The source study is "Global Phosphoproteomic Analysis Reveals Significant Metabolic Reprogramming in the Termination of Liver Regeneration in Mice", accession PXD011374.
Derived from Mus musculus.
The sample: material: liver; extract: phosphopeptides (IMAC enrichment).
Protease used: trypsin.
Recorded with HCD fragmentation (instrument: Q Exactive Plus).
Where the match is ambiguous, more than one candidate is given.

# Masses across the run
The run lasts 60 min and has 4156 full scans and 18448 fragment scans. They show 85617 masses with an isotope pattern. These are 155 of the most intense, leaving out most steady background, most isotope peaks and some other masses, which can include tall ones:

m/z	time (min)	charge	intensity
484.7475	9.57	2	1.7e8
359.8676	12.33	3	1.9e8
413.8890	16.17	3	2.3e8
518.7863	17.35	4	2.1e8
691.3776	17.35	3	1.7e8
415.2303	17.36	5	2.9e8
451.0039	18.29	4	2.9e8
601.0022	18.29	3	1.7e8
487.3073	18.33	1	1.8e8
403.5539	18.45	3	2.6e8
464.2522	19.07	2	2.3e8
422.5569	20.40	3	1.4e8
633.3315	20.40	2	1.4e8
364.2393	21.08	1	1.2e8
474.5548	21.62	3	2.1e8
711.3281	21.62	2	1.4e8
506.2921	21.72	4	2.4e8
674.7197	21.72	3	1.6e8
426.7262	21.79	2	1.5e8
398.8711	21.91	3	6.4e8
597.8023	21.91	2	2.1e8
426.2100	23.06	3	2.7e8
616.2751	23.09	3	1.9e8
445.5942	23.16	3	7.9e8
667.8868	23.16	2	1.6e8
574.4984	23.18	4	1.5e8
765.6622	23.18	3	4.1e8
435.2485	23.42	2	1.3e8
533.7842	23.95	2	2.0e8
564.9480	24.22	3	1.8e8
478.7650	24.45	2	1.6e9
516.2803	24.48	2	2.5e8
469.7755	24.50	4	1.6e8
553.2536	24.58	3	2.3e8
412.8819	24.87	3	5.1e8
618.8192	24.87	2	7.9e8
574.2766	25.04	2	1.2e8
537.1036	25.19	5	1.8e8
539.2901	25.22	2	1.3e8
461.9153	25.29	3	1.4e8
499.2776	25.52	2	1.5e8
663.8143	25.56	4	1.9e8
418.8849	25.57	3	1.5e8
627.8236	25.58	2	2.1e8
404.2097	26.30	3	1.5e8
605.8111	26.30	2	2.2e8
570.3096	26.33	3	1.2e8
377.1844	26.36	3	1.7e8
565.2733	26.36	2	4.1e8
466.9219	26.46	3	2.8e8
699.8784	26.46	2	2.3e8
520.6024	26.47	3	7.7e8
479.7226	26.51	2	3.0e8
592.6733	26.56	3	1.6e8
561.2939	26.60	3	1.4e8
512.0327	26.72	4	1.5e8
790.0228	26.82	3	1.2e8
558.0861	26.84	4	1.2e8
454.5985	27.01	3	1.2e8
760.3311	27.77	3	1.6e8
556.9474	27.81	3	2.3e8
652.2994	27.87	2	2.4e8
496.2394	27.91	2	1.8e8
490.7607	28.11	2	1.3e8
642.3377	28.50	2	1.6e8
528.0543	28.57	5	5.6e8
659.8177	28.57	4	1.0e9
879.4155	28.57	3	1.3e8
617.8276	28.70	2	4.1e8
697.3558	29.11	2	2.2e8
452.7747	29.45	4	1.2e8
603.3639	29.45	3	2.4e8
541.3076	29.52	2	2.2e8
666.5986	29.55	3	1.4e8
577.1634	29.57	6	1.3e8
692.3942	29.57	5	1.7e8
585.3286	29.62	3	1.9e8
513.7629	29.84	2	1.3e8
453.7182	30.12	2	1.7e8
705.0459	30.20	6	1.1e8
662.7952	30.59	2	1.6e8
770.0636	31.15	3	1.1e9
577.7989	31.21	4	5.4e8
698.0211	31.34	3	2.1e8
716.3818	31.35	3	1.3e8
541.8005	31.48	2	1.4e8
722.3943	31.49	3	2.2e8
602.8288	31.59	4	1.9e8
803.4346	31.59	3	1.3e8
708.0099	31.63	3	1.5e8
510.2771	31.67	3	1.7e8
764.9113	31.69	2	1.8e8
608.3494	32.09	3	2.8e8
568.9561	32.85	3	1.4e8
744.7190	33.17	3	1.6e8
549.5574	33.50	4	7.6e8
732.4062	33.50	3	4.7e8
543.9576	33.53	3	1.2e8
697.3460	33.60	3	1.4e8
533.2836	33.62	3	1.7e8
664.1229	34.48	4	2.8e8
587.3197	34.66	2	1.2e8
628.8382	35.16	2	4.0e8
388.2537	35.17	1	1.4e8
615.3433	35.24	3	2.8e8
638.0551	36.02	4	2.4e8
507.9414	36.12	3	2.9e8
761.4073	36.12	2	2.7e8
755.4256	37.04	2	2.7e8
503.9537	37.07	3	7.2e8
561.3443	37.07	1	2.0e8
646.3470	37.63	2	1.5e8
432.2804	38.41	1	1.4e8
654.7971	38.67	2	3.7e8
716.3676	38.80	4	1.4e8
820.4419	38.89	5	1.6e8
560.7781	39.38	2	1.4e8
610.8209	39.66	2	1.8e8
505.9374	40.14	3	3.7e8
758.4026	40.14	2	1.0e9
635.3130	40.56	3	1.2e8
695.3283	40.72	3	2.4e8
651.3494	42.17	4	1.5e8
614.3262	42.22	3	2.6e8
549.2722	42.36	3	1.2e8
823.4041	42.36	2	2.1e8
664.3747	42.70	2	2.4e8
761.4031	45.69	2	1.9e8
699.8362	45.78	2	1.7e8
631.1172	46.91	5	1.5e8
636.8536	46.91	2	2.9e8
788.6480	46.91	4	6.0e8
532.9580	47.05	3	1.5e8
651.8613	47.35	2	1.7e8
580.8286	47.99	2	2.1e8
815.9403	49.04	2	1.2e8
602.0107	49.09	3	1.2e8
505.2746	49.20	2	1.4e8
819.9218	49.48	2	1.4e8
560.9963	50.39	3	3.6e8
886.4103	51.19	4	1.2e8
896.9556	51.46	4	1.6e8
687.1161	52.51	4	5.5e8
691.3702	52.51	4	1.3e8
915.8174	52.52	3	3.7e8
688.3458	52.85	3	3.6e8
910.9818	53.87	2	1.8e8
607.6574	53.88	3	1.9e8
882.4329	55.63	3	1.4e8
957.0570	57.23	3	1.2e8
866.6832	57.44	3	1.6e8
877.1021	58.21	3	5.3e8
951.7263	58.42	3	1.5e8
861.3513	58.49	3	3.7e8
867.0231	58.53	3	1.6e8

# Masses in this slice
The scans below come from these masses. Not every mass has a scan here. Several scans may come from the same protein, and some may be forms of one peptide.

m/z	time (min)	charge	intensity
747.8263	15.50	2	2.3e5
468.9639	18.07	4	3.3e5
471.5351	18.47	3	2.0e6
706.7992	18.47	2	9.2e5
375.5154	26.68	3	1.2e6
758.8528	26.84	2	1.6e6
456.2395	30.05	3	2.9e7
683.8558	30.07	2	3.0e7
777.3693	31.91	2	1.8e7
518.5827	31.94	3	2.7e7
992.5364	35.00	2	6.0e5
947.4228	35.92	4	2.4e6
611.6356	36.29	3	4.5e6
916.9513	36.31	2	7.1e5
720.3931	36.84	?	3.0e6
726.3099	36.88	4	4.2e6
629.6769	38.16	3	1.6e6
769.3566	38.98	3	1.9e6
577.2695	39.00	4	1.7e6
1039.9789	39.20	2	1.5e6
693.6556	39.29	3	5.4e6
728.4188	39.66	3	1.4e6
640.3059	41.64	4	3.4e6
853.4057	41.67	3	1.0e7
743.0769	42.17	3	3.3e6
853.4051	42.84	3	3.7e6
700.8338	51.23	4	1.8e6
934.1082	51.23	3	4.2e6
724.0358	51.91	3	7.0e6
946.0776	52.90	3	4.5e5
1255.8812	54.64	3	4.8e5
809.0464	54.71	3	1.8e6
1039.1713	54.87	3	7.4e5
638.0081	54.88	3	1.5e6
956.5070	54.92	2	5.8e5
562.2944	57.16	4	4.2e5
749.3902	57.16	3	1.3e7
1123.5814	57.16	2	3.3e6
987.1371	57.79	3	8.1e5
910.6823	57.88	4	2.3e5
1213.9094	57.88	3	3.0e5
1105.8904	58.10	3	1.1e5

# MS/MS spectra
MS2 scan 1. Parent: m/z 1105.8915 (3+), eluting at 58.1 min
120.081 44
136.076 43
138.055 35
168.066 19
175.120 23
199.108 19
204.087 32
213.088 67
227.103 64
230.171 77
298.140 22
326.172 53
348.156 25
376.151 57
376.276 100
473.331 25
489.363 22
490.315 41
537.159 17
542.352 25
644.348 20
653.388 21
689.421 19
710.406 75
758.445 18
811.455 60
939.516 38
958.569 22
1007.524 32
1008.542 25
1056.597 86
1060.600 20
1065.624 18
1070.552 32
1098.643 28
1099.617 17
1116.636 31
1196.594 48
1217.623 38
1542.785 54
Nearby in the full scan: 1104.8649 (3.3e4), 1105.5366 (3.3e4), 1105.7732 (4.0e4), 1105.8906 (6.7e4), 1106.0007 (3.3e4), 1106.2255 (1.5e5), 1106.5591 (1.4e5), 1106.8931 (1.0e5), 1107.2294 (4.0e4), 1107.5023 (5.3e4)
Best candidate: (tmt)-QLAFS(ph)TVGTPDYIAPEVFMQTGYNK(tmt) (0.85); or (tmt)-QLAFST(ph)VGTPDYIAPEVFMQTGYNK(tmt) (0.10)
The site of the modification is ambiguous.
From: Serine/threonine-protein kinase 38 (Stk38, Q91VJ4)
Fragment ions under the best match:
- y1, 376.276
- y2, 490.315
- y3, 653.388
- y4, 710.406
- y5, 811.455
- y6, 939.516
- y7, 1070.552
- y8, 1217.623
- y11, 1542.785
- b3, 542.352
- b4, 689.421
- b5-H3PO4, 758.445
- b7-H3PO4, 958.569
- b9-H3PO4, 1116.636
- b9-H2O, 1196.594
- int(TP), 199.108
- int(PD), 213.088
- int(PE), 227.103
- int(APE), 298.140
- int(PEV), 326.172
- int(PDY), 376.151
- Imm-F, 120.081
- Imm-Y, 136.076
- cleaved tag, 230.171

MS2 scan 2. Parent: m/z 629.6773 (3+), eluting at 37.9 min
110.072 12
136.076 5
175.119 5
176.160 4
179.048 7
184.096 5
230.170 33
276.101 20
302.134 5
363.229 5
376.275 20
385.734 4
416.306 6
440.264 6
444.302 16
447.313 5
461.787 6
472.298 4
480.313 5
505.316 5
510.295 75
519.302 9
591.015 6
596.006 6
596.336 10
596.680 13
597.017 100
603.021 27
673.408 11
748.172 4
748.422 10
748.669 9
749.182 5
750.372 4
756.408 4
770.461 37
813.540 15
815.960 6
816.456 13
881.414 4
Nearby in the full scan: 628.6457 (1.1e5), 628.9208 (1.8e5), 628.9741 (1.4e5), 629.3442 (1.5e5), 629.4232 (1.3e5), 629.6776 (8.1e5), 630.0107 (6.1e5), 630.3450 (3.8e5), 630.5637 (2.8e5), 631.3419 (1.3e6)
Best candidate: (tmt)-ELPRPGAS(ph)PPAEK(tmt) (0.99)
From: GTP cyclohydrolase 1 (Gch1, Q05915)
Fragment ions:
- y1, 376.275
- y2, 505.316
- y4, 673.408
- y5, 770.461
- y5++, 385.734
- b2, 472.298
- b4++, 363.229
- b6++, 440.264
- b8-H3PO4++, 510.295
- a2, 444.302
- parent-H3PO4+++, 597.017
- cleaved tag, 230.170

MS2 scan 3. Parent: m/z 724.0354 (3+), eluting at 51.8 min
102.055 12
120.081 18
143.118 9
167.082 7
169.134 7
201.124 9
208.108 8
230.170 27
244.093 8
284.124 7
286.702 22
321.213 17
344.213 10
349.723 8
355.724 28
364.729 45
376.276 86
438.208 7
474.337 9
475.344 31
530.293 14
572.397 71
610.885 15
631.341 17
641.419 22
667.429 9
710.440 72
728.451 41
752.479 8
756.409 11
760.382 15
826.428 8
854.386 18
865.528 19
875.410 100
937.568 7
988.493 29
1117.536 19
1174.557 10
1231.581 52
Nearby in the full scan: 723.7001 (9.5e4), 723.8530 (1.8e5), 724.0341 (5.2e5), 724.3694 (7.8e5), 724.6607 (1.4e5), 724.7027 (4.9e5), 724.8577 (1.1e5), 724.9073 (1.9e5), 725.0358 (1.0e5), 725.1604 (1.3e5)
Best candidate: (tmt)-NWTEDIEGGISS(ph)PVK(tmt) (0.99)
From: Nuclear factor 1 C-type (Nfic, P70255)
Fragment ions:
- y1, 376.276
- y2, 475.344
- y3, 572.397
- y3++, 286.702
- y5, 826.428
- b1, 344.213
- b2, 530.293
- b3, 631.341
- b4, 760.382
- b5, 875.410
- b6, 988.493
- b7, 1117.536
- b8, 1174.557
- b9, 1231.581
- y4-H3PO4, 641.419
- y4-H3PO4++, 321.213
- y5-H3PO4, 728.451
- y5-H3PO4++, 364.729
- int(IS), 201.124
- int(EGG), 244.093
- Imm-E, 102.055
- cleaved tag, 230.170

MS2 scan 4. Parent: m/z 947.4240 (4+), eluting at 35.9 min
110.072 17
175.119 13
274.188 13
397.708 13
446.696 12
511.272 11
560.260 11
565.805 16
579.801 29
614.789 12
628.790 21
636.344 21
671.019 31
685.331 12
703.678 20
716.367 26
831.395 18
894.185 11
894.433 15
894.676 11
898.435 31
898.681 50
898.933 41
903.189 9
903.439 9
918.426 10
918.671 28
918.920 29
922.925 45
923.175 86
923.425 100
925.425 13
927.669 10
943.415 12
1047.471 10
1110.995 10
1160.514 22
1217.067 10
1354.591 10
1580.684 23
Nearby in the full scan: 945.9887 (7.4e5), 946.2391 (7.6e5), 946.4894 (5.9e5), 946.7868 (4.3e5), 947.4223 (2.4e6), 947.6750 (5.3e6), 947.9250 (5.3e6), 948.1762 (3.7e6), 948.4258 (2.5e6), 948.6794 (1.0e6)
Best candidate: (tmt)-RHSS(ph)DINHLVTQGRES(ph)PEGSYTDDANQEVR (0.45); or (tmt)-RHS(ph)SDINHLVTQGRES(ph)PEGSYTDDANQEVR (0.40); or none of these (0.15)
The site of the modification is ambiguous.
From: Formin-binding protein 1-like (Fnbp1l, Q8K012)
Fragment ions under the best match:
- y1, 175.119
- y2, 274.188
- y6, 716.367
- y7, 831.395
- y9, 1047.471
- y12, 1354.591
- y14, 1580.684
- b5++, 446.696
- b7++, 560.260
- b8++, 628.790
- b9++, 685.331
- y20-H3PO4++, 1110.995
- b5-H3PO4++, 397.708
- b7-H3PO4++, 511.272
- b8-H3PO4++, 579.801
- b9-H3PO4++, 636.344
- parent-H3PO4++++, 922.925
- Imm-H, 110.072
- parent-H3PO4++++ M+1, 923.175
- parent-H3PO4++++ M+2, 923.425

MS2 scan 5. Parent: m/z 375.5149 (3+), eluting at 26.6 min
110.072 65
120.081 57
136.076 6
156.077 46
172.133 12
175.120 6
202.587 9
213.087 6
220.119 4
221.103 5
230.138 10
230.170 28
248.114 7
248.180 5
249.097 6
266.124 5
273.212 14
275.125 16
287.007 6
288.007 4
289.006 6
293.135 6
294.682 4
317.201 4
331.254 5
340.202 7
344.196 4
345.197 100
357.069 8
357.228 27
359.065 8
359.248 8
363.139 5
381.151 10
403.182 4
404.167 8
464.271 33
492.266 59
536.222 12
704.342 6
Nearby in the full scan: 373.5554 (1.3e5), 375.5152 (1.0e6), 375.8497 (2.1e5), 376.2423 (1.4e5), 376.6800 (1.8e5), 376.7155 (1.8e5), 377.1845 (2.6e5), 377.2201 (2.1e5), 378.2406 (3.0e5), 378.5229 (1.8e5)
Best candidate: (tmt)-DFPDQHH (0.99)
From: NADH dehydrogenase [ubiquinone] 1 beta subcomplex subunit 6 (Ndufb6, Q3UIU2)
Fragment ions:
- y1, 156.077
- y2, 293.135
- y4, 536.222
- b1, 345.197
- b2, 492.266
- b4, 704.342
- y2-H2O, 275.125
- y3-H2O, 403.182
- y3-NH3, 404.167
- y3-NH3++, 202.587
- a1, 317.201
- a2, 464.271
- int(PD), 213.087
- int(QH), 266.124
- int(DQH), 381.151
- Imm-H, 110.072
- Imm-F, 120.081
- cleaved tag, 230.170

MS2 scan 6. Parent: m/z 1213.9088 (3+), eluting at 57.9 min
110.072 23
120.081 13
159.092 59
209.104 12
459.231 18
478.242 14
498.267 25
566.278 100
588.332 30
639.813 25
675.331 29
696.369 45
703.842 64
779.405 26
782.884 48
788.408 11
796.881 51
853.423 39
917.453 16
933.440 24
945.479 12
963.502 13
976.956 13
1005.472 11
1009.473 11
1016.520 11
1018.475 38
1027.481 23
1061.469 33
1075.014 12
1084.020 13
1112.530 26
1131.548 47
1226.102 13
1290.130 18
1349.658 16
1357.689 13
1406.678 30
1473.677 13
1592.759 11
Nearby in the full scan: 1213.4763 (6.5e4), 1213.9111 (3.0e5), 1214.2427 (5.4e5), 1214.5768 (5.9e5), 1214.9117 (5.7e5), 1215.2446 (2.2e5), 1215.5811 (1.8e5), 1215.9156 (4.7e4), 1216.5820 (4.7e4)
Best candidate: (tmt)-RSDAEEVDFAGWLC(cam)STIGLNQPST(ph)PTHAASI (0.95)
From: Dual specificity mitogen-activated protein kinase kinase 1 (Map2k1, P31938)
Fragment ions:
- y5, 498.267
- y7, 696.369
- y10, 1061.469
- y14, 1473.677
- b3, 588.332
- b5, 788.408
- b6, 917.453
- b6++, 459.231
- b7, 1016.520
- b8, 1131.548
- b8++, 566.278
- b9++, 639.813
- b10, 1349.658
- b10++, 675.331
- b11, 1406.678
- b11++, 703.842
- b12, 1592.759
- b12++, 796.881
- b13++, 853.423
- b14++, 933.440
- b15++, 976.956
- b16++, 1027.481
- b17++, 1084.020
- b18++, 1112.530
- b20++, 1226.102
- b21++, 1290.130
- y8-H3PO4, 779.405
- b16-H2O++, 1018.475
- b17-H2O++, 1075.014
- int(HA), 209.104
- int(PTHAA), 478.242
- Imm-H, 110.072
- Imm-F, 120.081
- Imm-W, 159.092

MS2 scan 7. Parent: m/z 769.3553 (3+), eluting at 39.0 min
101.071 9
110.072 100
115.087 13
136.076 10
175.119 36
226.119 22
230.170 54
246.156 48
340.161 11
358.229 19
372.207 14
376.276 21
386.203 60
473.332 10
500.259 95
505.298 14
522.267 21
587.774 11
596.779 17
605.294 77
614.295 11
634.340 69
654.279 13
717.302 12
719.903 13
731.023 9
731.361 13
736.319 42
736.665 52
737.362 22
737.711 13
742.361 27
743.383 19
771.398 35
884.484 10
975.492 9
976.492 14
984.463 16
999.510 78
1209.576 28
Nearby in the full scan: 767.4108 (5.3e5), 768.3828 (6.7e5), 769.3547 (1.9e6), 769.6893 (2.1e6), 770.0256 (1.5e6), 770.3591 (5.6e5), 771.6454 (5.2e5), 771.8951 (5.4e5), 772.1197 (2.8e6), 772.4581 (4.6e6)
Best candidate: (tmt)-QFEHLDPQNQHT(ph)FEAR (0.99)
From: Nucleobindin-1 (Nucb1, Q02819)
Fragment ions:
- y1, 175.119
- y2, 246.156
- y4, 522.267
- y10++, 654.279
- b1, 358.229
- b2, 505.298
- b3, 634.340
- b4, 771.398
- b4++, 386.203
- b5, 884.484
- b6, 999.510
- b6++, 500.259
- y6-H3PO4, 742.361
- y8-H3PO4, 984.463
- y10-H3PO4, 1209.576
- int(PQ), 226.119
- int(PQN), 340.161
- Imm-Q, 101.071
- Imm-H, 110.072
- cleaved tag, 230.170

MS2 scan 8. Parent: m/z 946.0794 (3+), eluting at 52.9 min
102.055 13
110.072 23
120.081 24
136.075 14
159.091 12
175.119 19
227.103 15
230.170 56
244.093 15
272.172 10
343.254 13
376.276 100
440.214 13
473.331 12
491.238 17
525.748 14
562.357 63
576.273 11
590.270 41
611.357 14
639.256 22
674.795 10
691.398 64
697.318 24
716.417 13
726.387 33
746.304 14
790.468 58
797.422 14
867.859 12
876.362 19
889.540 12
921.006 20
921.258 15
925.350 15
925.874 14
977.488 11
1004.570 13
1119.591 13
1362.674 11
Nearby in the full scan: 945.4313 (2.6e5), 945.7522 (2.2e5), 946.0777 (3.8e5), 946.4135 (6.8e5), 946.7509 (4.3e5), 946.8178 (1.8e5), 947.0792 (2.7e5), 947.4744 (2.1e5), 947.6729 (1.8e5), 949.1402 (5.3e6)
Best candidate: (tmt)-LMHDAS(ph)DS(ph)EVDQDDVVEWK(tmt) (0.99)
From: Activity-dependent neuroprotector homeobox protein (Adnp, Q9Z103)
Fragment ions:
- y1, 376.276
- y2, 562.357
- y3, 691.398
- y4, 790.468
- y5, 889.540
- y6, 1004.570
- y7, 1119.591
- y9, 1362.674
- b1, 343.254
- b3, 611.357
- b4, 726.387
- b5, 797.422
- b7-H3PO4++, 491.238
- b9-H3PO4++, 639.256
- b11-H3PO4++, 746.304
- b13-H3PO4++, 867.859
- b14-H3PO4++, 925.350
- int(DQ), 244.093
- Imm-E, 102.055
- Imm-H, 110.072
- Imm-W, 159.091
- cleaved tag, 230.170

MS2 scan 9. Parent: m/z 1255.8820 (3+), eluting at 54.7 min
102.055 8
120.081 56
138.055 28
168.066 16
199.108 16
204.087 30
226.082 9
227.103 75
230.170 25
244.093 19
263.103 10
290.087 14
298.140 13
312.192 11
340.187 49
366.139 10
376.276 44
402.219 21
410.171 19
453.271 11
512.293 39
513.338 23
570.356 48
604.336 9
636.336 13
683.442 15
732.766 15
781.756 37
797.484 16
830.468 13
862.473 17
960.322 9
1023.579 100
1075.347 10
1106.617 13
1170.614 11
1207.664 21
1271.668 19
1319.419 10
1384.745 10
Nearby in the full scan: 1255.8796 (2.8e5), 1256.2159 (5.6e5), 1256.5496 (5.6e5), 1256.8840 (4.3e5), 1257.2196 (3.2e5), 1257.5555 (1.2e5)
Best candidate: (tmt)-GDM(ox)S(ph)DEDDENEFFDAPEIITM(ox)PENLGHK(tmt) (0.99)
From: Oxysterol-binding protein 1 (Osbp, Q3B7Z2)
Fragment ions:
- y1, 376.276
- y2, 513.338
- y3, 570.356
- y4, 683.442
- y5, 797.484
- y7, 1023.579
- y7++, 512.293
- y8, 1170.614
- y9, 1271.668
- y9++, 636.336
- y10, 1384.745
- y13++, 862.473
- b2, 402.219
- b6, 960.322
- b7, 1075.347
- b9, 1319.419
- y8-CH4SO, 1106.617
- y9-CH4SO, 1207.664
- y9-CH4SO++, 604.336
- y13-CH4SO++, 830.468
- int(PE-CO), 199.108
- int(EN-H2O), 226.082
- int(PE), 227.103
- int(EN), 244.093
- int(FD), 263.103
- int(APE), 298.140
- int(PEI), 340.187
- int(FFD), 410.171
- int(PEII), 453.271
- Imm-E, 102.055
- Imm-F, 120.081
- cleaved tag, 230.170

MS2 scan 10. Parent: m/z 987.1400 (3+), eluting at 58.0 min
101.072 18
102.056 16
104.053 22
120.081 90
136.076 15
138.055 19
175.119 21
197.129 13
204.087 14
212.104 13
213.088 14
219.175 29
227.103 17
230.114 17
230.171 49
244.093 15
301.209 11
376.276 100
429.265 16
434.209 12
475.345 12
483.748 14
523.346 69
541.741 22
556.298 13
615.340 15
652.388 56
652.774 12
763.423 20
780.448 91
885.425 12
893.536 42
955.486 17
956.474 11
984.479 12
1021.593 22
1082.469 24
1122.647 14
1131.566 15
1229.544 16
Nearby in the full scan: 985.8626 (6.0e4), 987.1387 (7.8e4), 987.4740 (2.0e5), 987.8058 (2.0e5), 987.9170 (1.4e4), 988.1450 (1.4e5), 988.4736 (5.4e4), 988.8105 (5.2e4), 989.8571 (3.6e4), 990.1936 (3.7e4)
Best candidate: (tmt)-AGAEGS(ph)SNVFSMFDQTQIQEFK(tmt) (0.55); or (tmt)-AGAEGSS(ph)NVFSMFDQTQIQEFK(tmt) (0.45)
The site of the modification is ambiguous.
From: Myosin regulatory light chain 11 (Myl11, P97457)
Fragment ions under the best match:
- y1, 376.276
- y2, 523.346
- y3, 652.388
- y4, 780.448
- y5, 893.536
- y6, 1021.593
- y7, 1122.647
- b1, 301.209
- b3, 429.265
- b5, 615.340
- b9, 1082.469
- b10, 1229.544
- y4-NH3, 763.423
- b8-H3PO4, 885.425
- b10-H3PO4, 1131.566
- int(QT-H2O), 212.104
- int(QT), 230.114
- int(DQ), 244.093
- Imm-Q, 101.072
- Imm-E, 102.056
- Imm-M, 104.053
- Imm-F, 120.081
- cleaved tag, 230.171

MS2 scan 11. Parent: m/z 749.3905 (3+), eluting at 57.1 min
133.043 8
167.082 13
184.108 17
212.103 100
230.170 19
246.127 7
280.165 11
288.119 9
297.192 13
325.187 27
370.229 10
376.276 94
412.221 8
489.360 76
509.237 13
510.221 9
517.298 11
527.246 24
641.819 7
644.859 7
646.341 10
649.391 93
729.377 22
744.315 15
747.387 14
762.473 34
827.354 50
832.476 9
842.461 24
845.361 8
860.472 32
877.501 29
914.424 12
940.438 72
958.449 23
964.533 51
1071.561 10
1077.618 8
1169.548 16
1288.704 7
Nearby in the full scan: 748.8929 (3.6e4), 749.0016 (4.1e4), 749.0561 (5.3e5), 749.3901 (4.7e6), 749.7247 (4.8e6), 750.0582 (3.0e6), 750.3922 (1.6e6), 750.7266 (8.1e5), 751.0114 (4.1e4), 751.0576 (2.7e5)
Best candidate: (tmt)-AS(ph)FETLPNISDLC(cam)LK(tmt) (0.99)
From: Mitochondrial fission regulator 1-like (Mtfr1l, Q9CWE0)
Fragment ions:
- y1, 376.276
- y2, 489.360
- y3, 649.391
- y4, 762.473
- y5, 877.501
- y6, 964.533
- y7, 1077.618
- y9, 1288.704
- y9++, 644.859
- b4, 744.315
- b5, 845.361
- b6, 958.449
- b8, 1169.548
- b2-H3PO4, 370.229
- b3-H3PO4, 517.298
- b4-H3PO4, 646.341
- b5-H3PO4, 747.387
- b5-H2O, 827.354
- b6-H3PO4, 860.472
- b6-H2O, 940.438
- b8-H3PO4, 1071.561
- int(PN-CO), 184.108
- int(PN), 212.103
- int(LPN), 325.187
- int(PNIS), 412.221
- int(PNISD), 527.246
- Imm-C(cam), 133.043
- cleaved tag, 230.170

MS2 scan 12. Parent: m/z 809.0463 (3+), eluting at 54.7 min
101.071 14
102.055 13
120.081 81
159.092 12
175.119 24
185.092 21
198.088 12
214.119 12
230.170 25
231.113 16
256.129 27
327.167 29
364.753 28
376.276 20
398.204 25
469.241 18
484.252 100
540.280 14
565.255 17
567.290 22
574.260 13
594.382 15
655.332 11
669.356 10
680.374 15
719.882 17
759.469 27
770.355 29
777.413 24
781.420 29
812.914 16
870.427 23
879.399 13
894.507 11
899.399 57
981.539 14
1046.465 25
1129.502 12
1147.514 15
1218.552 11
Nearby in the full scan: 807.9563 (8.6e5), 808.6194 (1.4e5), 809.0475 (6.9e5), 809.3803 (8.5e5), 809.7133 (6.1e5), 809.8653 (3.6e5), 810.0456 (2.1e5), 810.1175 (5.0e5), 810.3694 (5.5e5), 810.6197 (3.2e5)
Best candidate: (tmt)-YFDDEFTAQSITIT(ph)PPDR (0.99)
From: RAC-beta serine/threonine-protein kinase (Akt2, Q60823)
Fragment ions:
- y1, 175.119
- y4, 484.252
- y7, 879.399
- b3, 655.332
- b4, 770.355
- b5, 899.399
- b6, 1046.465
- b7, 1147.514
- b8, 1218.552
- y5-H3PO4, 567.290
- y6-H3PO4, 680.374
- y7-H3PO4, 781.420
- y8-H3PO4, 894.507
- y9-H3PO4, 981.539
- b7-H2O, 1129.502
- Imm-Q, 101.071
- Imm-E, 102.055
- Imm-F, 120.081
- cleaved tag, 230.170

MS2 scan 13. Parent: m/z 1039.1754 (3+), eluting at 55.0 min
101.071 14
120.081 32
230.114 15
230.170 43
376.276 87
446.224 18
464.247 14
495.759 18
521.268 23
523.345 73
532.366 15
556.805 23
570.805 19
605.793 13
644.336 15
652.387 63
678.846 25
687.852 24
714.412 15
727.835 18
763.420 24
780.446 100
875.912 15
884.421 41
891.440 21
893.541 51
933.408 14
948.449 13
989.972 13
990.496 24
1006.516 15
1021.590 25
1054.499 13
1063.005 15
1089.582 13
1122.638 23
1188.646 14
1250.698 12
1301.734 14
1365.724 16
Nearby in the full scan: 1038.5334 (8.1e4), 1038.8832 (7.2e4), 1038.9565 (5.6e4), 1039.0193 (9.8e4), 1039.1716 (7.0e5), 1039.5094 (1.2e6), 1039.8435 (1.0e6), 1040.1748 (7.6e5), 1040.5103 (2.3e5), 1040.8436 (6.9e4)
Best candidate: (tmt)-RAGAEGSS(ph)NVFSMFDQTQIQEFK(tmt) (0.70); or (tmt)-RAGAEGS(ph)SNVFSMFDQTQIQEFK(tmt) (0.30)
The site of the modification is ambiguous.
From: Myosin regulatory light chain 11 (Myl11, P97457)
Fragment ions under the best match:
- y1, 376.276
- y2, 523.345
- y3, 652.387
- y4, 780.446
- y6, 1021.590
- y7, 1122.638
- y8, 1250.698
- y9, 1365.724
- b5, 714.412
- b15++, 933.408
- y4-NH3, 763.420
- b8-H3PO4++, 464.247
- b9-H3PO4++, 521.268
- b10-H3PO4++, 570.805
- b11-H3PO4++, 644.336
- b12-H3PO4++, 687.852
- b12-H2O++, 727.835
- b15-H3PO4++, 884.421
- b16-H3PO4++, 948.449
- b18-H3PO4++, 1063.005
- parent-H3PO4+++, 1006.516
- int(QT), 230.114
- Imm-Q, 101.071
- Imm-F, 120.081
- cleaved tag, 230.170

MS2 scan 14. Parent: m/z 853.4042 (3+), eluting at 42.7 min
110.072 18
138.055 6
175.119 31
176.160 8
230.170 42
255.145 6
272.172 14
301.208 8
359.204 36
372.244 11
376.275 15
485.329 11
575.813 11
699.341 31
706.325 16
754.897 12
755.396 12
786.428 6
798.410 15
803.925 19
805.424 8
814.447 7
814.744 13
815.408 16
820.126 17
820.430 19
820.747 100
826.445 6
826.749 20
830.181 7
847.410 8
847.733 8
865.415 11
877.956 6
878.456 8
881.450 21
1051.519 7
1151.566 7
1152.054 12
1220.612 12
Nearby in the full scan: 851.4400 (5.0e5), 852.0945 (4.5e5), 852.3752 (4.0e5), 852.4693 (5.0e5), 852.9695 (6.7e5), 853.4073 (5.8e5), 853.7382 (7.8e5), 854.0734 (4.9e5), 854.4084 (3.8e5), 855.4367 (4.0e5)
Best candidate: (tmt)-TEMDK(tmt)SPFNSPS(ph)PQDSPR (0.90)
From: Nuclear factor 1 C-type (Nfic, P70255)
Fragment ions:
- y1, 175.119
- y2, 272.172
- y3, 359.204
- y6, 699.341
- b4, 706.325
- b6++, 575.813
- b9++, 754.897
- b10++, 798.410
- y2-NH3, 255.145
- y8-H3PO4, 865.415
- y14-H3PO4++, 877.956
- b12-H3PO4++, 881.450
- b15-H3PO4++, 1051.519
- parent-H3PO4+++, 820.747
- parent-NH3+++, 847.733
- cleaved tag, 230.170
- b9++ M+1, 755.396
- y14-H3PO4++ M+1, 878.456

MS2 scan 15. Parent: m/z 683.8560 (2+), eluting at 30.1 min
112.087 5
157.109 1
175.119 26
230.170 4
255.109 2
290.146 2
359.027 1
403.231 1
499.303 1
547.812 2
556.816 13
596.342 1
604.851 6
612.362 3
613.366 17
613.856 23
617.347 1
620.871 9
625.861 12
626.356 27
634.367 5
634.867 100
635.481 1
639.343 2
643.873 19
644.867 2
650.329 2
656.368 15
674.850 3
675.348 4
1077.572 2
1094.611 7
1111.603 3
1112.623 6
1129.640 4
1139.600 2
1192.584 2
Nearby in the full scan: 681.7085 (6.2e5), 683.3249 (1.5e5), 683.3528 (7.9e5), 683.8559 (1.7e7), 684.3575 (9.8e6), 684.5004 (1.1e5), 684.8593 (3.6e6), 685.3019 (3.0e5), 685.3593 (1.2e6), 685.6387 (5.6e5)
Best candidate: (tmt)-SRNS(ph)PLLDR (0.85); or (tmt)-S(ph)RNSPLLDR (0.10)
The site of the modification is ambiguous.
From: Serine/threonine-protein kinase MARK2 (Mark2, Q05512)
Fragment ions under the best match:
- y1, 175.119
- y2, 290.146
- y3, 403.231
- y5, 613.366
- b7, 1077.572
- b8, 1192.584
- y1-H2O, 157.109
- y5-NH3, 596.342
- b4-H3PO4, 656.368
- b8-H3PO4, 1094.611
- b8-H3PO4++, 547.812
- parent-H3PO4++, 634.867
- parent-H2O++, 674.850
- parent-NH3++, 675.348
- Imm-R-NH3, 112.087
- cleaved tag, 230.170

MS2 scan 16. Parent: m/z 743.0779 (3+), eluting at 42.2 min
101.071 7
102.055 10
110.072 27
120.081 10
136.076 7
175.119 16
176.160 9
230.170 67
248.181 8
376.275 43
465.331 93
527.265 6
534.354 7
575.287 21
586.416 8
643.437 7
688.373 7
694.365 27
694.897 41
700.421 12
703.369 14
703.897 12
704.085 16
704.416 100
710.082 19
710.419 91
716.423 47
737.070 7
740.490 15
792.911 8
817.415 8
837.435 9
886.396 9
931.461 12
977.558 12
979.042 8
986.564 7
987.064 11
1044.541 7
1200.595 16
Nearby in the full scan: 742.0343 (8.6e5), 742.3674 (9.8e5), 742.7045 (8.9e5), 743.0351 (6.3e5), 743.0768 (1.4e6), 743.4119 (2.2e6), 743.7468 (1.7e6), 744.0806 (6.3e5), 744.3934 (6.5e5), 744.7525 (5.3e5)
Best candidate: (tmt)-TEDIEGGISS(ph)PVK(tmt)K(tmt) (0.80); or (tmt)-TEDIEGGIS(ph)SPVK(tmt)K(tmt) (0.20)
The site of the modification is ambiguous.
From: Nuclear factor 1 C-type (Nfic, P70255)
Fragment ions under the best match:
- y1, 376.275
- y4++, 465.331
- b3, 575.287
- b4, 688.373
- b5, 817.415
- b7, 931.461
- b8, 1044.541
- b10-H3PO4, 1200.595
- parent-H3PO4+++, 710.419
- parent-H2O+++, 737.070
- Imm-E, 102.055
- cleaved tag, 230.170

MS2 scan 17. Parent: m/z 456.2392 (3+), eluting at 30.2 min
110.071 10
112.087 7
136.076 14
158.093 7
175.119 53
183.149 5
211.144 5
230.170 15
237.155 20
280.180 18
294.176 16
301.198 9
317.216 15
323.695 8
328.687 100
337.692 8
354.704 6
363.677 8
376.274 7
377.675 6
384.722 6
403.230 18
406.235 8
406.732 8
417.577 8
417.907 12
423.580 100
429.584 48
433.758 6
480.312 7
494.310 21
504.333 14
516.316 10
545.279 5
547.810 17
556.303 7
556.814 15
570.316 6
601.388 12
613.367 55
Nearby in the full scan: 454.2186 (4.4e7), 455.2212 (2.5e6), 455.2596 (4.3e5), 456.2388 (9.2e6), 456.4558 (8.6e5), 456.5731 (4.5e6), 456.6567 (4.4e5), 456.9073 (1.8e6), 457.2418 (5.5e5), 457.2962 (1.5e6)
Same neutral mass as scan 15, in a different charge state and at about the same time. The peaks in common include that scan's y1, y3 and y5.
Best candidate: (tmt)-SRNS(ph)PLLDR (0.99)
From: Serine/threonine-protein kinase MARK2 (Mark2, Q05512)
Fragment ions:
- y1, 175.119
- y3, 403.230
- y4, 516.316
- y5, 613.367
- b2++, 237.155
- b3++, 294.176
- b4++, 377.675
- y1-NH3, 158.093
- b3-NH3, 570.316
- b4-H3PO4++, 328.687
- b6-H3PO4++, 433.758
- b8-H3PO4++, 547.810
- parent-H3PO4+++, 423.580
- int(PL-CO), 183.149
- int(PL), 211.144
- Imm-R-NH3, 112.087
- cleaved tag, 230.170

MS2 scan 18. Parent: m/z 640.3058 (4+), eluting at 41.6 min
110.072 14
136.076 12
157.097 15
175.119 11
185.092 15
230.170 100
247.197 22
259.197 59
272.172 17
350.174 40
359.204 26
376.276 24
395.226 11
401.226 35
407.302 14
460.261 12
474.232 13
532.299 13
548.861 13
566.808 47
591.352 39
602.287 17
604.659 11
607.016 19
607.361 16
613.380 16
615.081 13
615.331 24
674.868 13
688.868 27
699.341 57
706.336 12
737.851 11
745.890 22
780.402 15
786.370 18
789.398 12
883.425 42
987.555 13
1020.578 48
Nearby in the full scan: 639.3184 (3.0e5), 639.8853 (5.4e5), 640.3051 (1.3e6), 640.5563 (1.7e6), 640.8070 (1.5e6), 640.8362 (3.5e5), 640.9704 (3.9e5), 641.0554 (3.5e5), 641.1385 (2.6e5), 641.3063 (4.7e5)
Same neutral mass as scan 14, in a different charge state. A modification may sit on another residue here, which would move the fragments between the two sites. The peaks in common include that scan's b4, y1, y2, y3 and y6.
Best candidate: (tmt)-TEMDK(tmt)S(ph)PFNSPSPQDSPR (0.99)
From: Nuclear factor 1 C-type (Nfic, P70255)
Fragment ions:
- y1, 175.119
- y2, 272.172
- y3, 359.204
- y4, 474.232
- y5, 602.287
- y6, 699.341
- y6++, 350.174
- y7, 786.370
- y8, 883.425
- b2, 460.261
- b4, 706.336
- b5++, 532.299
- b8++, 737.851
- b6-H3PO4++, 566.808
- b7-H3PO4++, 615.331
- b8-H3PO4++, 688.868
- b9-H3PO4++, 745.890
- b10-H3PO4++, 789.398
- int(SP-CO), 157.097
- int(SP), 185.092
- cleaved tag, 230.170

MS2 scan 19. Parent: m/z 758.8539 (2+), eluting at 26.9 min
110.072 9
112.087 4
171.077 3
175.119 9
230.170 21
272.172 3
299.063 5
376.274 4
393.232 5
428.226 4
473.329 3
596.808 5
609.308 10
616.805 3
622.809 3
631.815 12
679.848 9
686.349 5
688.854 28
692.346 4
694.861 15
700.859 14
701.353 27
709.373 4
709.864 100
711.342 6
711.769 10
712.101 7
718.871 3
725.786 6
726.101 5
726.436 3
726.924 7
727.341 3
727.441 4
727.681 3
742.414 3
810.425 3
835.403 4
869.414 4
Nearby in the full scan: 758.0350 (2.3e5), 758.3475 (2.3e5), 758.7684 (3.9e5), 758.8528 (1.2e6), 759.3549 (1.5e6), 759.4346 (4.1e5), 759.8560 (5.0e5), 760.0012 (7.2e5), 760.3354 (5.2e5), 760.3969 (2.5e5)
Best candidate: (tmt)-YSEPERPSS(ph)R (0.60); or (tmt)-YSEPERPS(ph)SR (0.40)
The site of the modification is ambiguous.
From: Protein transport protein Sec16A (Sec16a, E9QAT4)
Fragment ions under the best match:
- y1, 175.119
- b1, 393.232
- b3, 609.308
- b5, 835.403
- y4-H3PO4, 428.226
- y7-H3PO4, 810.425
- b9-H3PO4++, 622.809
- parent-H3PO4++, 709.864
- Imm-R-NH3, 112.087
- cleaved tag, 230.170

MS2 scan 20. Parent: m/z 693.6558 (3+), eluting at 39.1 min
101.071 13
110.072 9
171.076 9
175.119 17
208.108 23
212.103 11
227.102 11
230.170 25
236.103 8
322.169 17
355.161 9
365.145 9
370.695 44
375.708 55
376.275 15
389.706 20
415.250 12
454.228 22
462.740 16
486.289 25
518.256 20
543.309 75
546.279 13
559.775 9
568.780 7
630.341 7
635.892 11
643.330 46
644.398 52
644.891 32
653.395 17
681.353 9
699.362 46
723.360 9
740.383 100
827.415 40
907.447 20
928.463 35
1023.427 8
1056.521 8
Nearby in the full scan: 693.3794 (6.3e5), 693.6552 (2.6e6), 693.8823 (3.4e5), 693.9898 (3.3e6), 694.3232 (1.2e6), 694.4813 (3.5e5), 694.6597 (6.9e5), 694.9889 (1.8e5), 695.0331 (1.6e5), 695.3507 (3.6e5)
Best candidate: (tmt)-GGAAGSS(ph)PEQTSPPGGAWR (0.98)
From: non-specific serine/threonine protein kinase (Mapkapk2, A0A4P3APB9)
Fragment ions:
- y1, 175.119
- y5, 546.279
- y6, 643.330
- y6++, 322.169
- y7, 740.383
- y7++, 370.695
- y8, 827.415
- y9, 928.463
- y10, 1056.521
- b3, 415.250
- b4, 486.289
- b5, 543.309
- b6, 630.341
- b9, 1023.427
- y3-NH3++, 208.108
- y7-NH3, 723.360
- b7-H3PO4, 699.362
- int(PGG), 212.103
- int(PE), 227.102
- int(PEQ), 355.161
- Imm-Q, 101.071
- cleaved tag, 230.170

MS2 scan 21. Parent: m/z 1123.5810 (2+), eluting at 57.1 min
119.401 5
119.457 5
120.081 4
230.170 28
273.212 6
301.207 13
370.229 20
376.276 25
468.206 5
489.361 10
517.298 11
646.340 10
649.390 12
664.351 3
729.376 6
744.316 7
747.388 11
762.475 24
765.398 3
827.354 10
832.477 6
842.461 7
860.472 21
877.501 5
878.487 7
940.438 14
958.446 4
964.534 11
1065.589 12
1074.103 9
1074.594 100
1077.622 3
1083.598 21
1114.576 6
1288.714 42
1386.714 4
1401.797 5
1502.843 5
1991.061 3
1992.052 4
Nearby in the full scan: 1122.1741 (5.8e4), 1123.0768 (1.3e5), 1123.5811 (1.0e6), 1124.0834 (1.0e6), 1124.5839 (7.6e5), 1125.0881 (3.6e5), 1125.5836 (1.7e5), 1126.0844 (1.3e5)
The same neutral mass as scan 11, in a different charge state and at about the same time. Shared peaks include scan 11's y1, y2, y3, y4, y5, y6, y7 and y9.
Best candidate: (tmt)-AS(ph)FETLPNISDLC(cam)LK(tmt) (0.99)
From: Mitochondrial fission regulator 1-like (Mtfr1l, Q9CWE0)
Fragment ions:
- y1, 376.276
- y2, 489.361
- y3, 649.390
- y4, 762.475
- y5, 877.501
- y6, 964.534
- y7, 1077.622
- y9, 1288.714
- y10, 1401.797
- y11, 1502.843
- b1, 301.207
- b2, 468.206
- b4, 744.316
- b6, 958.446
- b2-H3PO4, 370.229
- b3-H3PO4, 517.298
- b4-H3PO4, 646.340
- b5-H3PO4, 747.388
- b5-H2O, 827.354
- b6-H3PO4, 860.472
- b6-H2O, 940.438
- b11-H3PO4, 1386.714
- a1, 273.212
- parent-H3PO4++, 1074.594
- parent-H2O++, 1114.576
- Imm-F, 120.081
- cleaved tag, 230.170

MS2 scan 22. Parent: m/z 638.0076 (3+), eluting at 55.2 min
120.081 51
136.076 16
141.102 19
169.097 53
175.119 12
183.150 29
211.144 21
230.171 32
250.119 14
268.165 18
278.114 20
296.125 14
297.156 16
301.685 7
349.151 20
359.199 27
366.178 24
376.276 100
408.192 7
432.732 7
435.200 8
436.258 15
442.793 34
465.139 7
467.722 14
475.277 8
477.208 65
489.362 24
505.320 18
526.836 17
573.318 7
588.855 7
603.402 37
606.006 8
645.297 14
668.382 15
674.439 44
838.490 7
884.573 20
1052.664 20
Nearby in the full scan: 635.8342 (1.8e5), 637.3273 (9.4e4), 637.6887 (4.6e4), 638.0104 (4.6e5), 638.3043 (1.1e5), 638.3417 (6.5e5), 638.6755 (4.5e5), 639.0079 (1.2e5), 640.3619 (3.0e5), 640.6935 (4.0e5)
Best candidate: (ac)-SS(ph)PAQPAVPAPLANLK(tmt) (0.90); or (ac)-S(ph)SPAQPAVPAPLANLK(tmt) (0.05)
The site of the modification is ambiguous.
From: Aldehyde dehydrogenase, cytosolic 1 (Aldh1a7, O35945)
Fragment ions under the best match:
- y1, 376.276
- y2, 489.362
- y3, 603.402
- y4, 674.439
- y6, 884.573
- y6++, 442.793
- y8, 1052.664
- y8++, 526.836
- b4, 465.139
- b3-H3PO4, 296.125
- int(PAV), 268.165
- int(PAQ), 297.156
- int(PAVPA), 436.258
- cleaved tag, 230.171

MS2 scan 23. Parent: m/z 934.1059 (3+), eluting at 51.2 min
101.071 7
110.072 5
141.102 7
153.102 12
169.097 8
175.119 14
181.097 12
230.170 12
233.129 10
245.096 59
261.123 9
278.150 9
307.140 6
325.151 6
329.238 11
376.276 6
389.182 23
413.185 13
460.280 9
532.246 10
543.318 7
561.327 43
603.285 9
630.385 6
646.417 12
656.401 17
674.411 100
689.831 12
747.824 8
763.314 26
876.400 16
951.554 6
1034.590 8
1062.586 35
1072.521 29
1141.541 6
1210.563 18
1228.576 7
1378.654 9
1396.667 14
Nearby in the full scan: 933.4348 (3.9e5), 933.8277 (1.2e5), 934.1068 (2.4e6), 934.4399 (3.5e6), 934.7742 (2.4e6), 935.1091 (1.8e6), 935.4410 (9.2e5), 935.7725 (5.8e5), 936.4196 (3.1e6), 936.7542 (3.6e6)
Best candidate: (tmt)-VMTIPYQPM(ox)PASS(ph)PVIC(cam)AGGQDR (0.95); or (tmt)-VMTIPYQPM(ox)PAS(ph)SPVIC(cam)AGGQDR (0.05)
The site of the modification is ambiguous.
From: Poly(rC)-binding protein 1 (Pcbp1, P60335)
Fragment ions under the best match:
- y1, 175.119
- y5, 532.246
- y6, 603.285
- y7, 763.314
- y8, 876.400
- y10, 1072.521
- y14++, 747.824
- b1, 329.238
- b2, 460.280
- b3, 561.327
- b4, 674.411
- b7, 1062.586
- y11-H3PO4, 1141.541
- y12-H3PO4, 1228.576
- y14-H3PO4, 1396.667
- b3-H2O, 543.318
- b4-H2O, 656.401
- a4, 646.417
- a7, 1034.590
- int(PA-CO), 141.102
- int(PA), 169.097
- int(PY-CO), 233.129
- int(PM(ox)), 245.096
- int(PY), 261.123
- int(PYQ), 389.182
- int(PM(ox)PA), 413.185
- Imm-Q, 101.071
- cleaved tag, 230.170

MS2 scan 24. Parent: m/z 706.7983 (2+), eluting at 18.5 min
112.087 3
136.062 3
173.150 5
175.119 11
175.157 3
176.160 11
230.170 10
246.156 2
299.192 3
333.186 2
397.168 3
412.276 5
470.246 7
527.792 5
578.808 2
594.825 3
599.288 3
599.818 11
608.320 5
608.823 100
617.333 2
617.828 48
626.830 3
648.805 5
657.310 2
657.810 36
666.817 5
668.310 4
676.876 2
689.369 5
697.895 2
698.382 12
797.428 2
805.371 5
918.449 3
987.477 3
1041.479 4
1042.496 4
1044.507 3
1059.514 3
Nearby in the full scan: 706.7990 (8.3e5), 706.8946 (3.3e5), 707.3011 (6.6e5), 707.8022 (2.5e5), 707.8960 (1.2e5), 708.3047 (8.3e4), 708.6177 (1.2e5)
Best candidate: (tmt)-S(ph)IHS(ph)EHSAR (0.99)
From: Protein transport protein Sec16A (Sec16a, E9QAT4)
Fragment ions:
- y1, 175.119
- y2, 246.156
- y3, 333.186
- y4, 470.246
- y5, 599.288
- b1, 397.168
- y6-H3PO4, 668.310
- y7-H3PO4, 805.371
- y8-H3PO4, 918.449
- b2-H3PO4, 412.276
- parent-H3PO4++, 657.810
- Imm-R-NH3, 112.087
- cleaved tag, 230.170

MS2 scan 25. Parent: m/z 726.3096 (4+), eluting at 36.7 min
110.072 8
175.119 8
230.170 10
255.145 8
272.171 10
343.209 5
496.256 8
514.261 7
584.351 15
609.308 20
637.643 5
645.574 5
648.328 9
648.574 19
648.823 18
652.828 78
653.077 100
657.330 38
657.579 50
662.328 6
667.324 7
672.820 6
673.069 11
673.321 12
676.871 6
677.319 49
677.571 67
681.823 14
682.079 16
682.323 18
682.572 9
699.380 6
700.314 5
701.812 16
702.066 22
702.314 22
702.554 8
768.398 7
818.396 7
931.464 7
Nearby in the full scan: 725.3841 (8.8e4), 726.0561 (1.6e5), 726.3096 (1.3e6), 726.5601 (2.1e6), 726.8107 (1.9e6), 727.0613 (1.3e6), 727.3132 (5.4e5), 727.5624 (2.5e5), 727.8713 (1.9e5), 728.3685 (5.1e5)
Best candidate: (tmt)-YSEPERPSS(ph)RAS(ph)HYS(ph)DQLAPR (0.35); or (tmt)-YSEPERPS(ph)SRAS(ph)HYS(ph)DQLAPR (0.30); or (tmt)-YSEPERPS(ph)S(ph)RASHYS(ph)DQLAPR (0.20); or none of these (0.15)
The site of the modification is ambiguous.
From: Protein transport protein Sec16A (Sec16a, E9QAT4)
Fragment ions under the best match:
- y1, 175.119
- y2, 272.171
- y3, 343.209
- y5, 584.351
- y6, 699.380
- b3, 609.308
- b6++, 496.256
- y2-NH3, 255.145
- y7-H3PO4, 768.398
- y8-H3PO4, 931.464
- parent-H3PO4++++, 701.812
- Imm-H, 110.072
- cleaved tag, 230.170
- parent-H3PO4++++ M+1, 702.066
- parent-H3PO4++++ M+2, 702.314

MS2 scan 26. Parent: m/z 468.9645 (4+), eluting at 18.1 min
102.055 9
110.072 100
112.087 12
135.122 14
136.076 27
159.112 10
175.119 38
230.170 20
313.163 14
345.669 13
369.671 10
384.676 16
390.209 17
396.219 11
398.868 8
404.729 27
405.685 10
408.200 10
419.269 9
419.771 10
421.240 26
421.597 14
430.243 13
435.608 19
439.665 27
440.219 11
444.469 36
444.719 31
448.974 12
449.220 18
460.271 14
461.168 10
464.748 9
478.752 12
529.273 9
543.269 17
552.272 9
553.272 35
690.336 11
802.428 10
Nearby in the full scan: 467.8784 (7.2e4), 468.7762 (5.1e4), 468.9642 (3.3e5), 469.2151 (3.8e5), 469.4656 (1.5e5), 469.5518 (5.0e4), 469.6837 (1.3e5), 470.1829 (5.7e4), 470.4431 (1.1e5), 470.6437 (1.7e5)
Best candidate: (tmt)-GSRGS(ph)YHEHYQSR (0.45); or (tmt)-GS(ph)RGSYHEHYQSR (0.40); or none of these (0.15)
The site of the modification is ambiguous.
From: Secretory carrier-associated membrane protein (Gm45927, B2M0S2)
Fragment ions under the best match:
- y1, 175.119
- y3, 390.209
- y4, 553.272
- y5, 690.336
- y5++, 345.669
- b7-H3PO4++, 478.752
- b8-H3PO4++, 543.269
- parent-H3PO4++++, 444.469
- Imm-E, 102.055
- Imm-H, 110.072
- Imm-R-NH3, 112.087
- Imm-Y, 136.076
- cleaved tag, 230.170
- parent-H3PO4++++ M+1, 444.719

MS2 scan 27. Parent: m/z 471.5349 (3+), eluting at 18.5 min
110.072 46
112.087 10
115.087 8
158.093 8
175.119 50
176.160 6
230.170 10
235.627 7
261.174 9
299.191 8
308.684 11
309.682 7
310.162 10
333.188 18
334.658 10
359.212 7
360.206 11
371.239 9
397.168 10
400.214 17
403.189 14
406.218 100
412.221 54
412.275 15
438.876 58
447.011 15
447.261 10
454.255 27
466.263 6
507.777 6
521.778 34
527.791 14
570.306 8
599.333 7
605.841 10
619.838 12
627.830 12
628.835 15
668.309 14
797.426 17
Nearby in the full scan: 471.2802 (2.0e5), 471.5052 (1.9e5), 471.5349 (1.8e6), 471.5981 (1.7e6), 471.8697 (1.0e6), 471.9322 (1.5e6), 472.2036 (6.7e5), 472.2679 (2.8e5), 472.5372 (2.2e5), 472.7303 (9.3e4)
The same neutral mass as scan 24, at another charge and at about the same time. The peaks in common include scan 24's b1, y1 and y3.
Best candidate: (tmt)-S(ph)IHS(ph)EHSAR (0.99)
From: Protein transport protein Sec16A (Sec16a, E9QAT4)
Fragment ions:
- y1, 175.119
- y3, 333.188
- y4++, 235.627
- b1, 397.168
- y1-NH3, 158.093
- y6-H3PO4, 668.309
- y6-H3PO4++, 334.658
- y7-H3PO4++, 403.189
- b2-H3PO4, 412.275
- parent-H3PO4+++, 438.876
- Imm-H, 110.072
- Imm-R-NH3, 112.087
- cleaved tag, 230.170

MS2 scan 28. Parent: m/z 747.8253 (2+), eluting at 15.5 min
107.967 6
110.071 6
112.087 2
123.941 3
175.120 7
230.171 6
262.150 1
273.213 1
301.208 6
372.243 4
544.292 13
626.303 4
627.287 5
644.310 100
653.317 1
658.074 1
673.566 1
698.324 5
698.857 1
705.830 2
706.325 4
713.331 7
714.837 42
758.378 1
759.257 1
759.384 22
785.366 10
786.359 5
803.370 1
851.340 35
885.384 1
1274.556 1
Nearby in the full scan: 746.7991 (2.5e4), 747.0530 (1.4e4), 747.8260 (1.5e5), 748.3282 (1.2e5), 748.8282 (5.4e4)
Best candidate: not identified

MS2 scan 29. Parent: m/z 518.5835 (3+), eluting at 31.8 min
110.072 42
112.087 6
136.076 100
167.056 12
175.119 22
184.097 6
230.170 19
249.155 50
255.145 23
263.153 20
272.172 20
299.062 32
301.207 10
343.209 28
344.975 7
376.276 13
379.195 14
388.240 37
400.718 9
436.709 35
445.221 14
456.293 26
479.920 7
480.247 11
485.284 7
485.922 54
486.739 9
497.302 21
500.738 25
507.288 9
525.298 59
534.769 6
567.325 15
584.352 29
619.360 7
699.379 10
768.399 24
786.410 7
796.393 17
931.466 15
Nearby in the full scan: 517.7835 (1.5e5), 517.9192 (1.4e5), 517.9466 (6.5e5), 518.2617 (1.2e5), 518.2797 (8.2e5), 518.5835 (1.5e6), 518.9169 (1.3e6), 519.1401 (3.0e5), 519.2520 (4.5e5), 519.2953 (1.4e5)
Best candidate: (tmt)-ASHYS(ph)DQLAPR (0.99)
From: Protein transport protein Sec16A (Sec16a, E9QAT4)
Fragment ions:
- y1, 175.119
- y2, 272.172
- y3, 343.209
- y4, 456.293
- y5, 584.352
- y6, 699.379
- b1, 301.207
- b2, 388.240
- b3, 525.298
- b3++, 263.153
- y2-NH3, 255.145
- y5-NH3, 567.325
- y7-H3PO4, 768.399
- y8-H3PO4, 931.466
- y9-H3PO4++, 534.769
- b3-H2O, 507.288
- b5-H3PO4++, 379.195
- b6-H3PO4++, 436.709
- b7-H3PO4++, 500.738
- a3, 497.302
- parent-H3PO4+++, 485.922
- Imm-H, 110.072
- Imm-R-NH3, 112.087
- Imm-Y, 136.076
- cleaved tag, 230.170

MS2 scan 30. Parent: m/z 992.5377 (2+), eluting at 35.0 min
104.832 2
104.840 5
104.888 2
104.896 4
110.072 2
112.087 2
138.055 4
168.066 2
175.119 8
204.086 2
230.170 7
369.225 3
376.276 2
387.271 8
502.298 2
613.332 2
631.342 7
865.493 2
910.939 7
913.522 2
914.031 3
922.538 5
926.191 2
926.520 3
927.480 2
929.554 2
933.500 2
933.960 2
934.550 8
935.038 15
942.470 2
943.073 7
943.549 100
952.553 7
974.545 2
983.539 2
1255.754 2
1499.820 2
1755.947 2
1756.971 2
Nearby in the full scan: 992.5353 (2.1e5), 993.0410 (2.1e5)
Best candidate: (tmt)-K(tmt)RLSQS(ph)DEDVIR (0.50); or (tmt)-K(tmt)RLS(ph)QSDEDVIR (0.40)
The site of the modification is ambiguous.
From: WD repeat-containing protein 26 (Wdr26, Q8C6G8)
Fragment ions under the best match:
- y1, 175.119
- y3, 387.271
- y4, 502.298
- y5, 631.342
- y5-H2O, 613.332
- b7-H3PO4, 1255.754
- b9-H3PO4, 1499.820
- parent-H3PO4++, 943.549
- parent-H2O++, 983.539
- Imm-R-NH3, 112.087
- cleaved tag, 230.170

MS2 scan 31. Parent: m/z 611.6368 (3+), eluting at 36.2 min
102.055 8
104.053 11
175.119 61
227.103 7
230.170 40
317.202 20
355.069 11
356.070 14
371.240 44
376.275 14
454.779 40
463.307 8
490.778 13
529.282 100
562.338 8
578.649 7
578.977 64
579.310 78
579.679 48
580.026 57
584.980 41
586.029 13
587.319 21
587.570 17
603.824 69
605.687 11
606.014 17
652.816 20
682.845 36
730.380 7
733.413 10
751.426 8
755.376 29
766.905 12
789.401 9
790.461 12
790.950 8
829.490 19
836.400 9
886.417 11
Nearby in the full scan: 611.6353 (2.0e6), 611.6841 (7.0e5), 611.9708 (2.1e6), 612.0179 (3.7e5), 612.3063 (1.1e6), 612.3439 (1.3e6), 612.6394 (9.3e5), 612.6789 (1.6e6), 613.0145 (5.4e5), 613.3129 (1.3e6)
Best candidate: (tmt)-SPDPEMVPRGS(ph)PVR (0.90)
From: Protein transport protein Sec16A (Sec16a, E9QAT4)
Fragment ions:
- y1, 175.119
- y3, 371.240
- y11++, 652.816
- b1, 317.202
- b3, 529.282
- b5, 755.376
- b6, 886.417
- y9-H3PO4++, 490.778
- y11-H3PO4++, 603.824
- b11-H3PO4++, 682.845
- parent-H3PO4+++, 578.977
- int(PE), 227.103
- Imm-E, 102.055
- Imm-M, 104.053
- cleaved tag, 230.170
- parent-H3PO4+++ M+1, 579.310

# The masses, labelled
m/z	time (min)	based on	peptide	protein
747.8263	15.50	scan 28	unknown	-
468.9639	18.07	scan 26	(tmt)-GSRGS(ph)YHEHYQSR (site uncertain)	Secretory carrier-associated membrane protein (B2M0S2)
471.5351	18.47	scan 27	(tmt)-S(ph)IHS(ph)EHSAR	Sec16a
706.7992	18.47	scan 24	(tmt)-S(ph)IHS(ph)EHSAR	Sec16a
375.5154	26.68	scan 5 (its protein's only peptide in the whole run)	(tmt)-DFPDQHH	Ndufb6 (rests on one peptide)
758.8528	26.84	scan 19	(tmt)-YSEPERPSS(ph)R (site uncertain)	Sec16a
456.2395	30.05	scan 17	(tmt)-SRNS(ph)PLLDR	Mark2
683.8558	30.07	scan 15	(tmt)-SRNS(ph)PLLDR (site uncertain)	Mark2
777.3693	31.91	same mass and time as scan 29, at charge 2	(tmt)-ASHYS(ph)DQLAPR	Sec16a
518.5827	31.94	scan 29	(tmt)-ASHYS(ph)DQLAPR	Sec16a
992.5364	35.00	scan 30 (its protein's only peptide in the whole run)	(tmt)-K(tmt)RLSQS(ph)DEDVIR (site uncertain)	Wdr26 (rests on one peptide)
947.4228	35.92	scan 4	(tmt)-RHSS(ph)DINHLVTQGRES(ph)PEGSYTDDANQEVR (site uncertain)	Fnbp1l
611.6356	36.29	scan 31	(tmt)-SPDPEMVPRGS(ph)PVR	Sec16a
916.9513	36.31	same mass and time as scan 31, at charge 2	(tmt)-SPDPEMVPRGS(ph)PVR	Sec16a
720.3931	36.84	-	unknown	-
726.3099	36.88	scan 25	(tmt)-YSEPERPSS(ph)RAS(ph)HYS(ph)DQLAPR (site uncertain)	Sec16a
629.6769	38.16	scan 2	(tmt)-ELPRPGAS(ph)PPAEK(tmt)	Gch1
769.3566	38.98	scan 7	(tmt)-QFEHLDPQNQHT(ph)FEAR	Nucb1
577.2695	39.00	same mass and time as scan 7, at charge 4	(tmt)-QFEHLDPQNQHT(ph)FEAR	Nucb1
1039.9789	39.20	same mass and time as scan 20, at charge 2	(tmt)-GGAAGSS(ph)PEQTSPPGGAWR	Mapkapk2
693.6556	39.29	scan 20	(tmt)-GGAAGSS(ph)PEQTSPPGGAWR	Mapkapk2
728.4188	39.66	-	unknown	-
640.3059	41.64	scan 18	(tmt)-TEMDK(tmt)S(ph)PFNSPSPQDSPR	Nfic
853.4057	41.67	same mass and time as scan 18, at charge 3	(tmt)-TEMDK(tmt)S(ph)PFNSPSPQDSPR	Nfic
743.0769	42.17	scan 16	(tmt)-TEDIEGGISS(ph)PVK(tmt)K(tmt) (site uncertain)	Nfic
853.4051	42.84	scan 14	(tmt)-TEMDK(tmt)SPFNSPS(ph)PQDSPR	Nfic
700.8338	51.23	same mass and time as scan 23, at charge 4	(tmt)-VMTIPYQPM(ox)PASS(ph)PVIC(cam)AGGQDR (site uncertain)	Pcbp1
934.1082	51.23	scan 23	(tmt)-VMTIPYQPM(ox)PASS(ph)PVIC(cam)AGGQDR (site uncertain)	Pcbp1
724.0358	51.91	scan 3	(tmt)-NWTEDIEGGISS(ph)PVK(tmt)	Nfic
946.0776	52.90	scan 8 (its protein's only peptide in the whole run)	(tmt)-LMHDAS(ph)DS(ph)EVDQDDVVEWK(tmt)	Adnp (rests on one peptide)
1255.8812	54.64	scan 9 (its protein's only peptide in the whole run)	(tmt)-GDM(ox)S(ph)DEDDENEFFDAPEIITM(ox)PENLGHK(tmt)	Osbp (rests on one peptide)
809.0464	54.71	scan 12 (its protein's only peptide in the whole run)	(tmt)-YFDDEFTAQSITIT(ph)PPDR	Akt2 (rests on one peptide)
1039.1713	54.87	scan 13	(tmt)-RAGAEGSS(ph)NVFSMFDQTQIQEFK(tmt) (site uncertain)	Myl11
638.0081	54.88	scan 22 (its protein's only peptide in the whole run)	(ac)-SS(ph)PAQPAVPAPLANLK(tmt) (site uncertain)	Aldh1a7 (rests on one peptide)
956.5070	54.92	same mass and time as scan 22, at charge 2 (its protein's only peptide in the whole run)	(ac)-SS(ph)PAQPAVPAPLANLK(tmt) (site uncertain)	Aldh1a7 (rests on one peptide)
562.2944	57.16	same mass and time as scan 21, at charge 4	(tmt)-AS(ph)FETLPNISDLC(cam)LK(tmt)	Mtfr1l
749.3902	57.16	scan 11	(tmt)-AS(ph)FETLPNISDLC(cam)LK(tmt)	Mtfr1l
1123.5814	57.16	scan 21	(tmt)-AS(ph)FETLPNISDLC(cam)LK(tmt)	Mtfr1l
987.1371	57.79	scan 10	(tmt)-AGAEGS(ph)SNVFSMFDQTQIQEFK(tmt) (site uncertain)	Myl11
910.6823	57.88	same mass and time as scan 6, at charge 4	(tmt)-RSDAEEVDFAGWLC(cam)STIGLNQPST(ph)PTHAASI	Map2k1
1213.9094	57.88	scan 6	(tmt)-RSDAEEVDFAGWLC(cam)STIGLNQPST(ph)PTHAASI	Map2k1
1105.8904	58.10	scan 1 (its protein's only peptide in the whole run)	(tmt)-QLAFS(ph)TVGTPDYIAPEVFMQTGYNK(tmt) (site uncertain)	Stk38 (rests on one peptide)

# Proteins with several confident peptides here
- Scans 3, 14, 16 and 18: 3 peptides of Nuclear factor 1 C-type (Nfic, P70255). These scans cover residues 312-345 of its 439 residues.
- Scans 10 and 13: 2 peptides of Myosin regulatory light chain 11 (Myl11, P97457). These scans cover residues 9-31 of its 169 residues.
- Scans 19, 24, 25, 27, 29 and 31: 5 peptides of Protein transport protein Sec16A (Sec16a, E9QAT4). These scans cover residues 1231-1251, 1362-1370 and 2043-2056 of its 2357 residues.